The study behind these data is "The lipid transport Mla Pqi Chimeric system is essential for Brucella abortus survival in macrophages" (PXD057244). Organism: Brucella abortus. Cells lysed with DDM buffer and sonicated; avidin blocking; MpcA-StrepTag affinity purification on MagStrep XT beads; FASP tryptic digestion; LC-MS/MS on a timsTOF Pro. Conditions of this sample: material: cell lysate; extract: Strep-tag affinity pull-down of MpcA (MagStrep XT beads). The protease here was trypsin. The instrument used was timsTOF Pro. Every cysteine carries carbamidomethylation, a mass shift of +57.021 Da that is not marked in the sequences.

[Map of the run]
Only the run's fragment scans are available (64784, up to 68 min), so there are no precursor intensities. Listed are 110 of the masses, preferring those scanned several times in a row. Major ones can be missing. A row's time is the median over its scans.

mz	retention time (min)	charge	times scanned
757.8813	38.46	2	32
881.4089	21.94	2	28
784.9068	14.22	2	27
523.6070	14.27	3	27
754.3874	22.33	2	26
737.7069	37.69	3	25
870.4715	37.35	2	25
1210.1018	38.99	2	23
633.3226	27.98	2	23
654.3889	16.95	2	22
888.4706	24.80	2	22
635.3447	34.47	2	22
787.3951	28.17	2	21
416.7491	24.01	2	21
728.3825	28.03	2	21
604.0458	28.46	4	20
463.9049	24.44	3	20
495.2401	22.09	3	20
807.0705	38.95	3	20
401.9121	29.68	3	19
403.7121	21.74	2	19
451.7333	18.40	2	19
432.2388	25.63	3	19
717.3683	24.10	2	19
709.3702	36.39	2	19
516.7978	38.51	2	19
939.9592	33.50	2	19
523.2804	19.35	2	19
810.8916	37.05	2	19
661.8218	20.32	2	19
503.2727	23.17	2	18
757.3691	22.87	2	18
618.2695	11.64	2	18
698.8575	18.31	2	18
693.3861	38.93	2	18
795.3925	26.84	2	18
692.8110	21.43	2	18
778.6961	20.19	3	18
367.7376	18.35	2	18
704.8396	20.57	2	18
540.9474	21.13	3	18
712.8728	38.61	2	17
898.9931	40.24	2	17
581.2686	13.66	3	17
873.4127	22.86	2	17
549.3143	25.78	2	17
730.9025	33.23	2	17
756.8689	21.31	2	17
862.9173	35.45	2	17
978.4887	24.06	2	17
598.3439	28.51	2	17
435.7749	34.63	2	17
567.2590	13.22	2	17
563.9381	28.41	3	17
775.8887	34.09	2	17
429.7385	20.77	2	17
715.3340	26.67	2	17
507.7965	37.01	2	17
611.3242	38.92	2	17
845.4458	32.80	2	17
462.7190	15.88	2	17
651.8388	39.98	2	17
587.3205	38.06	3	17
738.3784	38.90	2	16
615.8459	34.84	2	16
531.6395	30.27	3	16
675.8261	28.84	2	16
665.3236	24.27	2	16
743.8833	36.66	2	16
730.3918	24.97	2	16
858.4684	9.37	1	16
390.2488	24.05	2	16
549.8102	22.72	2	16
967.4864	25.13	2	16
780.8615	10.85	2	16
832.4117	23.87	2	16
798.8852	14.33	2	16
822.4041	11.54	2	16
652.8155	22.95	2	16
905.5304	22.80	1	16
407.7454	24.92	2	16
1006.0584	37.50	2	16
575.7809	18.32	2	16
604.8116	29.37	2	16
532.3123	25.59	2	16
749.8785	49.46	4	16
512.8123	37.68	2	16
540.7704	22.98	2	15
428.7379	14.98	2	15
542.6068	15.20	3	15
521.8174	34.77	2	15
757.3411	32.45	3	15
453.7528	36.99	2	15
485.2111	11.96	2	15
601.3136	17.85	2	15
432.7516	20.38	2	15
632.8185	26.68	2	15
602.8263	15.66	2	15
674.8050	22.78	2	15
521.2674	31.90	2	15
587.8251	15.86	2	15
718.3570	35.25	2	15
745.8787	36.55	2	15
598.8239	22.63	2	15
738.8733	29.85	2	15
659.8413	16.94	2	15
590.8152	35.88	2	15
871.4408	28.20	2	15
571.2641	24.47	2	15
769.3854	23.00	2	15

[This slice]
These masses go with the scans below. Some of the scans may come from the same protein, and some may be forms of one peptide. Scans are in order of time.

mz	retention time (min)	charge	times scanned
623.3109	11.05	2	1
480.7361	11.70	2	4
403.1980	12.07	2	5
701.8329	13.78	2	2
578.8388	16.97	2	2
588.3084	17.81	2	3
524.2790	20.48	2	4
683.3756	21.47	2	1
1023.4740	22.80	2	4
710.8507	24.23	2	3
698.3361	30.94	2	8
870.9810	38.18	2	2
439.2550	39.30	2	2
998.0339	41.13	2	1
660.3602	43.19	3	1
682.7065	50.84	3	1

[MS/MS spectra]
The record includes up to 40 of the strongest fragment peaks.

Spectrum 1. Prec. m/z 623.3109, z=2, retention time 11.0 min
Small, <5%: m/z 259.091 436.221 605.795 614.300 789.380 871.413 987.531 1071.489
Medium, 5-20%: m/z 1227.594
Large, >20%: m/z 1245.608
Ion assignments: y6 at 789.380, y8 at 987.531, b2 at 259.091, b9 at 1071.489, y7-NH3 at 871.413, y7-NH3++ at 436.221, parent-H2O++ at 614.300, parent at 1245.608
Top candidate: EEVVEAERER
Match probability: 0.90
Other contenders: -
From: Valine--tRNA ligase (valS, Q57DG5)

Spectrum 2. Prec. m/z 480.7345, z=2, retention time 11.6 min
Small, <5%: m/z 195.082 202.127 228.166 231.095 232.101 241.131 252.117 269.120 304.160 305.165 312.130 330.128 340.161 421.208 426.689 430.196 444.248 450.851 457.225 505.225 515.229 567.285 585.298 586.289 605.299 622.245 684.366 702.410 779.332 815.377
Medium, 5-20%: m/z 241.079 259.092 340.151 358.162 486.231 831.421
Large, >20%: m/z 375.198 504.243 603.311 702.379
Ion assignments: y2 at 304.160, y3 at 375.198, y4 at 504.243, y5 at 603.311, y6 at 702.379, y7 at 831.421, b2 at 259.092, b3 at 358.162, b4 at 457.225, y4-H2O at 486.231, y5-H2O at 585.298, y5-NH3 at 586.289, y6-H2O at 684.366, b2-H2O at 241.079, b3-H2O at 340.151, a2 at 231.095, int EAE at 330.128
Top candidate: EEVVEAER
Match probability: 0.99
Other contenders: -
From: Valine--tRNA ligase (valS, Q57DG5)

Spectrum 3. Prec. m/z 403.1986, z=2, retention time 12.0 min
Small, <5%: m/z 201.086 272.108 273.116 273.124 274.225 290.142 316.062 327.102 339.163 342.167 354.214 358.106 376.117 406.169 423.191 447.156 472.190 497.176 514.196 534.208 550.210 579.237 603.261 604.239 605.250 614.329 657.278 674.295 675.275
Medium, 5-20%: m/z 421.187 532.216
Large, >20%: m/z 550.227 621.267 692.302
Ion assignments: y2 at 290.142, y3 at 421.187, y4 at 550.227, y5 at 621.267, y6 at 692.302, y2-NH3 at 273.116, y4-H2O at 532.216, y5-H2O at 603.261, y5-NH3 at 604.239, y6-H2O at 674.295, y6-NH3 at 675.275, int AE at 201.086, int EMD-H2O at 358.106, int EMD at 376.117, int AEMD at 447.156
Top candidate: IAAEMDR
Match probability: 0.99
Other contenders: -
From: Valine--tRNA ligase (valS, Q57DG5)

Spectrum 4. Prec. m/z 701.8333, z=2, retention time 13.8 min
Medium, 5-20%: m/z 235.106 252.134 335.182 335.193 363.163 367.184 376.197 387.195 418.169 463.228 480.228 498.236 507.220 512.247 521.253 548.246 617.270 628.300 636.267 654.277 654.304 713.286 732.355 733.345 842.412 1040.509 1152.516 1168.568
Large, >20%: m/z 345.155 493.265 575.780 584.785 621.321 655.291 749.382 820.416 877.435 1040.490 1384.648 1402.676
Ion assignments: y3 at 335.193, y5 at 493.265, y7 at 621.321, y8 at 749.382, y9 at 820.416, y10 at 877.435, y11 at 1040.509, y12 at 1168.568, y12++ at 584.785, y13++ at 628.300, b2 at 235.106, b3 at 363.163, b6 at 654.277, y8-NH3 at 732.355, y11-NH3++ at 512.247, y12-H2O++ at 575.780, b3-H2O at 345.155, b6-H2O at 636.267
Top candidate: FSQYGAQGAASSTK
Match probability: 0.99
Other contenders: -
From: Uncharacterized protein (BruAb1_1363, Q57CE0)

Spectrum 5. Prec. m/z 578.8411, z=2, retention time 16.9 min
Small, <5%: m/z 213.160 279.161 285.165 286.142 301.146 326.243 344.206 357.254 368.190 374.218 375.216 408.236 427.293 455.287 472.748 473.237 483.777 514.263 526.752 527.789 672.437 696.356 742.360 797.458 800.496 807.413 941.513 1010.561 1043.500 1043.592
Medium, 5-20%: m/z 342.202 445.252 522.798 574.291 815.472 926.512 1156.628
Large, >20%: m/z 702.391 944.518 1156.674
Ion assignments: y3 at 374.218, y4 at 445.252, y5 at 574.291, y6 at 702.391, y7 at 815.472, y7++ at 408.236, y8 at 944.518, y9 at 1043.592, b2 at 213.160, b3 at 342.202, b4 at 455.287, y2-H2O at 285.165, y7-H2O at 797.458, y8-H2O at 926.512, a4 at 427.293, parent at 1156.674
Top candidate: LVELKEAAQR
Match probability: 0.99
Other contenders: -
From: Valine--tRNA ligase (valS, Q57DG5)

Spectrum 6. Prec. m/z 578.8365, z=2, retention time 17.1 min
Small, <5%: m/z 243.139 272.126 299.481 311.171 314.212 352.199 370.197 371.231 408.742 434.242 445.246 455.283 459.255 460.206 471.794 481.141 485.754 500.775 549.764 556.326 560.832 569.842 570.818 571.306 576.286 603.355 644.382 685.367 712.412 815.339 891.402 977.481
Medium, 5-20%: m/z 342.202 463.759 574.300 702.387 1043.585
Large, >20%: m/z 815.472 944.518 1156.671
Same precursor as scan 5 and at about the same time. Recurring here: scan 5's b3, b4, y4, y5, y6, y7, y8 and y9.
Ion assignments: y4 at 445.246, y5 at 574.300, y6 at 702.387, y7 at 815.472, y8 at 944.518, y9 at 1043.585, b3 at 342.202, b4 at 455.283, b6 at 712.412, y6-NH3 at 685.367, y8-H2O++ at 463.759, a3 at 314.212, parent-H2O++ at 569.842, parent at 1156.671, int EAA at 272.126, int ELK at 371.231
Top candidate: LVELKEAAQR
Match probability: 0.99
Other contenders: -
From: Valine--tRNA ligase (valS, Q57DG5)

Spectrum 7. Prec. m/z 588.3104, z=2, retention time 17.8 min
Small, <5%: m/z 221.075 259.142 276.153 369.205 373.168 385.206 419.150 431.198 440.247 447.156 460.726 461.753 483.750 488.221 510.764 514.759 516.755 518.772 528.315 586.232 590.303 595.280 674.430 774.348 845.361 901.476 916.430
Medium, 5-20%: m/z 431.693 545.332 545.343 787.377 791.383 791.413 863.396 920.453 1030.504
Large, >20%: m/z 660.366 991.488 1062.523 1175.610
Relative to scan 3, the neutral mass is about 370.22 Da heavier. Moved by the same mass: that scan's y2 to 660.366 (y5 here), y3 to 791.413 (y6 here), y4 to 920.453 (y7 here), y5 to 991.488 (y8 here), y6 to 1062.523 (y9 here).
Ion assignments: y2 at 276.153, y4 at 545.343, y5 at 660.366, y6 at 791.413, y7 at 920.453, y7++ at 460.726, y8 at 991.488, y9 at 1062.523, b4 at 385.206, b7 at 787.377, y4-NH3 at 528.315, parent at 1175.610, int AEMD at 447.156
Top candidate: IAAEMDRIEK
Match probability: 0.99
Other contenders: -
From: Valine--tRNA ligase (valS, Q57DG5)

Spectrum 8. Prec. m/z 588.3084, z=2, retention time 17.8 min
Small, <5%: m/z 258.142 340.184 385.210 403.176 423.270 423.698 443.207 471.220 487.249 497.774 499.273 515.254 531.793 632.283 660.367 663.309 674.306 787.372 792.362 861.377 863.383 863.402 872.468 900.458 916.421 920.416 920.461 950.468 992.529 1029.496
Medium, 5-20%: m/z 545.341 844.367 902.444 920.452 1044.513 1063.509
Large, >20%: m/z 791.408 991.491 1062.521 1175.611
The same precursor as scan 7 and at about the same time. Recurring here: that scan's b4, b7, y4, y5, y6, y7, y8 and y9.
Ion assignments: y4 at 545.341, y5 at 660.367, y6 at 791.408, y7 at 920.452, y8 at 991.491, y9 at 1062.521, b4 at 385.210, b7 at 787.372, b8 at 900.458, b9 at 1029.496, b9++ at 515.254, y2-H2O at 258.142, y7-H2O at 902.444, y8-H2O++ at 487.249, y9-H2O at 1044.513, a8 at 872.468, parent at 1175.611, int MDR at 403.176
Top candidate: IAAEMDRIEK
Match probability: 0.99
Other contenders: -
From: Valine--tRNA ligase (valS, Q57DG5)

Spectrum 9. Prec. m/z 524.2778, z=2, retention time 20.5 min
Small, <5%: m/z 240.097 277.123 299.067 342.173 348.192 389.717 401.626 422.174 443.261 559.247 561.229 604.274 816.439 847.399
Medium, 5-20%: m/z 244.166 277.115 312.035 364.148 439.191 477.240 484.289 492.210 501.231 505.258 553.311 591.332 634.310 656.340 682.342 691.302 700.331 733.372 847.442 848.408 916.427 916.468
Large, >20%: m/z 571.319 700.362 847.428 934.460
Ion assignments: y2 at 244.166, y4 at 443.261, y5 at 571.319, y6 at 700.362, y7 at 847.428, y8 at 934.460, b3 at 348.192, b4 at 477.240, y6-NH3++ at 342.173, int SFE at 364.148, int SFEQ at 492.210
Top candidate: ISFEQQAPK
Match probability: 0.99
Other contenders: -
From: Valine--tRNA ligase (valS, Q57DG5)

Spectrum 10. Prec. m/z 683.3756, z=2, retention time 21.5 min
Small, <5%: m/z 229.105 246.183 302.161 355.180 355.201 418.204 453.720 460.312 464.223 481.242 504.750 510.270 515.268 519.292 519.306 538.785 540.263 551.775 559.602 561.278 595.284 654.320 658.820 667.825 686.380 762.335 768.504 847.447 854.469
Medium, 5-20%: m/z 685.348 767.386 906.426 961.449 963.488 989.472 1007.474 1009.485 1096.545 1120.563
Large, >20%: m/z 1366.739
Ion assignments: y2 at 246.183, y4 at 460.312, y10 at 1096.545, b7++ at 418.204, b8 at 906.426, b8++ at 453.720, b9 at 1007.474, b10 at 1120.563, y10-NH3++ at 540.263, b6-H2O at 654.320, b9-H2O at 989.472, b10-H2O++ at 551.775
Top candidate: IREDGTYATIVK
Match probability: 0.90
Other contenders: -
From: Amino acid ABC transporter, periplasmic amino acid-binding protein (BruAb2_0595, Q578C6)

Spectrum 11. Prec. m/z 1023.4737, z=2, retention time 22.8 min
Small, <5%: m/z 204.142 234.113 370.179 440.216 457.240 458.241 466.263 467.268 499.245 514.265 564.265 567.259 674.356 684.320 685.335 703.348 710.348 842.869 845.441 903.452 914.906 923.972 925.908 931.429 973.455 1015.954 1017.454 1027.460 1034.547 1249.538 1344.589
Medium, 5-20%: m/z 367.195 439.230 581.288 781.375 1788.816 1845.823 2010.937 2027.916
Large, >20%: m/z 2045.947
Ion assignments: y3 at 367.195, y4 at 466.263, y5 at 581.288, y6 at 710.348, y7 at 781.375, y12 at 1344.589, y17 at 1788.816, y18 at 1845.823, b5 at 457.240, b6 at 514.265, y5-NH3 at 564.265, y18-NH3++ at 914.906, b5-H2O at 439.230, b5-NH3 at 440.216, b8-H2O at 684.320, parent at 2045.947
Top candidate: TVGAQGSTTQGNYAEDVYGK
Match probability: 0.99
Other contenders: -
From: Amino acid ABC transporter, periplasmic amino acid-binding protein (BruAb2_0595, Q578C6)

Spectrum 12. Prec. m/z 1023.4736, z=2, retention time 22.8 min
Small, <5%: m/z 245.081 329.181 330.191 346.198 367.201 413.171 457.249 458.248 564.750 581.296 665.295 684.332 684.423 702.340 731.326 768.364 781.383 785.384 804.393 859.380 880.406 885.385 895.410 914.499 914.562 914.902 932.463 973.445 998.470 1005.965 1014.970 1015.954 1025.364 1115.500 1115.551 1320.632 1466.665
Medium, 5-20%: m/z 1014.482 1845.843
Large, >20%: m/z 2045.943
The same precursor as scan 11 and at about the same time. The peaks in common include scan 11's b5, y3, y5, y7 and y18.
Ion assignments: y3 at 367.201, y5 at 581.296, y7 at 781.383, y10 at 1115.500, y16++ at 859.380, y18 at 1845.843, b4 at 329.181, b5 at 457.249, b8 at 702.340, y18-NH3++ at 914.902, b8-H2O at 684.332, b9-H2O at 785.384, parent-H2O++ at 1014.482, parent-NH3++ at 1014.970, parent at 2045.943
Top candidate: TVGAQGSTTQGNYAEDVYGK
Match probability: 0.90
Other contenders: -
From: Amino acid ABC transporter, periplasmic amino acid-binding protein (BruAb2_0595, Q578C6)

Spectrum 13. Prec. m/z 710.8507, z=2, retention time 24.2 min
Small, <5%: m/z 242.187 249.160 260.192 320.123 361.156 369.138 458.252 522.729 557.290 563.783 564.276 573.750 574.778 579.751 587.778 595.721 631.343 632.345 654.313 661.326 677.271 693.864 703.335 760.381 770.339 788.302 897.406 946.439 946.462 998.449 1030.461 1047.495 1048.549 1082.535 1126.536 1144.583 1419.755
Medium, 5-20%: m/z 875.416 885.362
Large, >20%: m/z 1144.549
Ion assignments: y6 at 631.343, y7 at 760.381, y8 at 875.416, y9 at 946.439, y10 at 1047.495, y11 at 1144.549, y12++ at 654.313, b6 at 661.326, y2-H2O at 242.187, y10-NH3 at 1030.461, y11-H2O at 1126.536, y11-H2O++ at 563.783, a2 at 249.160
Top candidate: LYPTADEANADLK
Match probability: 0.99
Other contenders: -
From: Amino acid ABC transporter, periplasmic amino acid-binding protein (BruAb2_0595, Q578C6)

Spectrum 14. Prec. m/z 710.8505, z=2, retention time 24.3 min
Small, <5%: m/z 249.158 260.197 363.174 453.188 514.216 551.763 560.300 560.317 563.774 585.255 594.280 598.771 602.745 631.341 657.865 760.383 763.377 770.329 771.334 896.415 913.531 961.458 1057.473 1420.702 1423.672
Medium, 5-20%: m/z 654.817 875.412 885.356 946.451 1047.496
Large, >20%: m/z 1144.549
Same precursor as scan 13 and at about the same time. Recurring here: that scan's y6, y7, y8, y9, y10 and y11.
Ion assignments: y2 at 260.197, y5 at 560.300, y6 at 631.341, y7 at 760.383, y8 at 875.412, y9 at 946.451, y10 at 1047.496, y11 at 1144.549, y11-H2O++ at 563.774, a2 at 249.158, parent at 1420.702, int PTADE at 514.216, int PTADEA at 585.255
Top candidate: LYPTADEANADLK
Match probability: 0.99
Other contenders: -
From: Amino acid ABC transporter, periplasmic amino acid-binding protein (BruAb2_0595, Q578C6)

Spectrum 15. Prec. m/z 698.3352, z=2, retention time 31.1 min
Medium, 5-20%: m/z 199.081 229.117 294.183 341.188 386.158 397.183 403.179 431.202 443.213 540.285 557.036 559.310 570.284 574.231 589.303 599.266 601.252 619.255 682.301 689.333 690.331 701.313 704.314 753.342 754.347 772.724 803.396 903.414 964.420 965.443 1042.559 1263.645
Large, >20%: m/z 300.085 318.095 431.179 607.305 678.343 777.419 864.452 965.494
Ion assignments: y2 at 294.183, y5 at 607.305, y6 at 678.343, y7 at 777.419, y8 at 864.452, y9 at 965.494, b3 at 318.095, b4 at 431.179, b6 at 619.255, y5-H2O at 589.303, b3-H2O at 300.085, b6-H2O at 601.252, parent-H2O++ at 689.333, int DI at 229.117
Top candidate: DSDITSVAPESFK
Match probability: 0.99
Other contenders: -
From: Amino acid ABC transporter, periplasmic amino acid-binding protein (BruAb2_0595, Q578C6)

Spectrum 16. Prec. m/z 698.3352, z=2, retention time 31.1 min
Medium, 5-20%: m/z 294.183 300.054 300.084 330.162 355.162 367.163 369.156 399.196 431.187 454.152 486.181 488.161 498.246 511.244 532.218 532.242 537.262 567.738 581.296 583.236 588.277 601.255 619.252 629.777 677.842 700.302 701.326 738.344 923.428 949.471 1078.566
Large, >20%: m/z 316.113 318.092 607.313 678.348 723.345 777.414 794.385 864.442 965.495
Same precursor as scan 15 and at about the same time. The peaks in common include that scan's b3, b6, y2, y5, y6, y7, y8 and y9.
Ion assignments: y2 at 294.183, y5 at 607.313, y6 at 678.348, y7 at 777.414, y8 at 864.442, y9 at 965.495, y10 at 1078.566, b3 at 318.092, b5 at 532.218, b6 at 619.252, b3-H2O at 300.084, b6-H2O at 601.255, b7-H2O at 700.302
Top candidate: DSDITSVAPESFK
Match probability: 0.99
Other contenders: -
From: Amino acid ABC transporter, periplasmic amino acid-binding protein (BruAb2_0595, Q578C6)

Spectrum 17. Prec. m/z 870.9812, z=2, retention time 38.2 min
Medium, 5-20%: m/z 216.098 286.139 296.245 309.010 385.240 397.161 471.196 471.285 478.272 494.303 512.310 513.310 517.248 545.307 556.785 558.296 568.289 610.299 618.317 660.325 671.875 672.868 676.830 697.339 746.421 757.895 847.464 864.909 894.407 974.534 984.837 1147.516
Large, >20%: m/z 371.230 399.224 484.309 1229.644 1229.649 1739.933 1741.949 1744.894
Ion assignments: y9 at 974.534, y12 at 1229.649, y13++ at 671.875, y15++ at 757.895, b4 at 399.224, b5 at 512.310, y11-NH3++ at 558.296, b5-H2O at 494.303, a4 at 371.230, int IGD at 286.139
Top candidate: LIGDIPGTQTDTAVALR
Match probability: 0.90
Other contenders: -
From: Amino acid ABC transporter, periplasmic amino acid-binding protein (BruAb2_0595, Q578C6)

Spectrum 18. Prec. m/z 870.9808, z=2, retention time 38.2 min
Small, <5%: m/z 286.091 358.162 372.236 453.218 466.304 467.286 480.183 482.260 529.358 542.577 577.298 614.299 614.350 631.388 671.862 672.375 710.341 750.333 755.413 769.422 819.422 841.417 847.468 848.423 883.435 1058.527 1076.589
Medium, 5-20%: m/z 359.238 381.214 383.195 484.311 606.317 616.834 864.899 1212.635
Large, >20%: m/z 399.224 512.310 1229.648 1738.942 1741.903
Same precursor as scan 17 and at about the same time. Shared peaks include that scan's b4, b5, y12 and y13++.
Ion assignments: y3 at 359.238, y12 at 1229.648, y13++ at 671.862, b4 at 399.224, b5 at 512.310, y10-NH3 at 1058.527, y12-NH3 at 1212.635, y12-H2O++ at 606.317, b4-H2O at 381.214, a5 at 484.311, int GDIP at 383.195
Top candidate: LIGDIPGTQTDTAVALR
Match probability: 0.60
Other contenders: anything else 0.40
From: Amino acid ABC transporter, periplasmic amino acid-binding protein (BruAb2_0595, Q578C6), if the peptide is right

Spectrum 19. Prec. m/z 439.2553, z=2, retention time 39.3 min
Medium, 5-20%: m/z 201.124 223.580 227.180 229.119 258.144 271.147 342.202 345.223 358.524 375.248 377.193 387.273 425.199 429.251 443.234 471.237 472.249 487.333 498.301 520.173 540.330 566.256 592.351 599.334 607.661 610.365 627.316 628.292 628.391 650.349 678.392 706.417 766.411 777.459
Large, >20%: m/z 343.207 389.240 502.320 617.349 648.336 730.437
Ion assignments: none
Top candidate: unassigned

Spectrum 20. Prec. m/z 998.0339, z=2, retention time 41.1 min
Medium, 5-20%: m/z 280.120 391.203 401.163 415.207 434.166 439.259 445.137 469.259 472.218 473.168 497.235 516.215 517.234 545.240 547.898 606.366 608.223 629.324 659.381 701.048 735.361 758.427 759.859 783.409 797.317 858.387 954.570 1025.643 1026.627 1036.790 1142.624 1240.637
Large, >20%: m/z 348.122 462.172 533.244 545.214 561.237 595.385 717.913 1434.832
Ion assignments: y6 at 659.381, y7 at 758.427, y9 at 954.570, y15 at 1434.832, y15++ at 717.913, b3 at 348.122, b4 at 462.172, b5 at 561.237, b4-NH3 at 445.137, b5-CH4SO at 497.235, a5 at 533.244
Top candidate: AEM(ox)NVPAGAIAPVVVLDANK
Match probability: 0.90
Other contenders: -
From: Valine--tRNA ligase (valS, Q57DG5)

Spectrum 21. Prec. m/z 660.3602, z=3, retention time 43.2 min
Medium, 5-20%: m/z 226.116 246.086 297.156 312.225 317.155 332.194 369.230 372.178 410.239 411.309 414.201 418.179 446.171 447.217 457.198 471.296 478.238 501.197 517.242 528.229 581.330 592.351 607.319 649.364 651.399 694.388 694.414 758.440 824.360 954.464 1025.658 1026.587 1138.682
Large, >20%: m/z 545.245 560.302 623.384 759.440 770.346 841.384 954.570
Against scan 20, this peptide measures about 15.99 Da lighter. The peaks in common include that scan's y7 and y9. Moved by the same mass: that scan's b4 to 446.171, b5 to 545.245.
Ion assignments: y3 at 332.194, y4 at 447.217, y5 at 560.302, y7 at 758.440, y9 at 954.570, y11 at 1138.682, b4 at 446.171, b5 at 545.245, b8 at 770.346, b9 at 841.384, b10 at 954.464, b9-NH3 at 824.360, a5 at 517.242, int PAG at 226.116, int PAGA at 297.156, int VVL at 312.225, int PAGAI at 410.239
Top candidate: AEMNVPAGAIAPVVVLDANK
Match probability: 0.99
Other contenders: -
From: Valine--tRNA ligase (valS, Q57DG5)

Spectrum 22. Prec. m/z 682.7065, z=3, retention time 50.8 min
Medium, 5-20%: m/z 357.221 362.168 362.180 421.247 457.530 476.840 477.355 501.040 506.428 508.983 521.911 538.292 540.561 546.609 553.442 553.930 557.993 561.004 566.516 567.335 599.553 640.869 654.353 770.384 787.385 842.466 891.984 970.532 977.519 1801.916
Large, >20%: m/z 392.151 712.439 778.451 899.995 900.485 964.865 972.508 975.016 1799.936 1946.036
Ion assignments: none
Top candidate: no confident match

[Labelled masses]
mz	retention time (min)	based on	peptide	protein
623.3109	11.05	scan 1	EEVVEAERER	valS
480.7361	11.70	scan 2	EEVVEAER	valS
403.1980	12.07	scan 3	IAAEMDR	valS
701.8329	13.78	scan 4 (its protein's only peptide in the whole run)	FSQYGAQGAASSTK	Uncharacterized protein (Q57CE0) (rests on one peptide)
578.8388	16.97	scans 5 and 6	LVELKEAAQR	valS
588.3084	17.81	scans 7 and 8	IAAEMDRIEK	valS
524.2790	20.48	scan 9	ISFEQQAPK	valS
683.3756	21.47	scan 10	IREDGTYATIVK	Amino acid ABC transporter, periplasmic amino acid-binding protein (Q578C6)
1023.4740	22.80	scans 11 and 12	TVGAQGSTTQGNYAEDVYGK	Amino acid ABC transporter, periplasmic amino acid-binding protein (Q578C6)
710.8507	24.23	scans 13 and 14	LYPTADEANADLK	Amino acid ABC transporter, periplasmic amino acid-binding protein (Q578C6)
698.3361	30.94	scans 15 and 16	DSDITSVAPESFK	Amino acid ABC transporter, periplasmic amino acid-binding protein (Q578C6)
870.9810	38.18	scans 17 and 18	LIGDIPGTQTDTAVALR	Amino acid ABC transporter, periplasmic amino acid-binding protein (Q578C6)
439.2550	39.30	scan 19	not assigned	-
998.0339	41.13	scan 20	AEM(ox)NVPAGAIAPVVVLDANK	valS
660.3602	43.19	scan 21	AEMNVPAGAIAPVVVLDANK	valS
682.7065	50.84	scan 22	not assigned	-

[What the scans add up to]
- Scans 1, 2, 3, 5, 6, 7, 8, 9, 20 and 21: 7 peptides of Valine--tRNA ligase (valS, Q57DG5). These scans cover residues 772-791, 813-821, 857-866 and 879-898 of its 910 residues.
- Scans 10, 11, 12, 13, 14, 15, 16 and 17: 5 peptides of Amino acid ABC transporter, periplasmic amino acid-binding protein (BruAb2_0595, Q578C6). These scans cover residues 120-132, 135-154, 161-173, 201-217 and 234-245 of its 253 residues. Scan 18 may belong here too.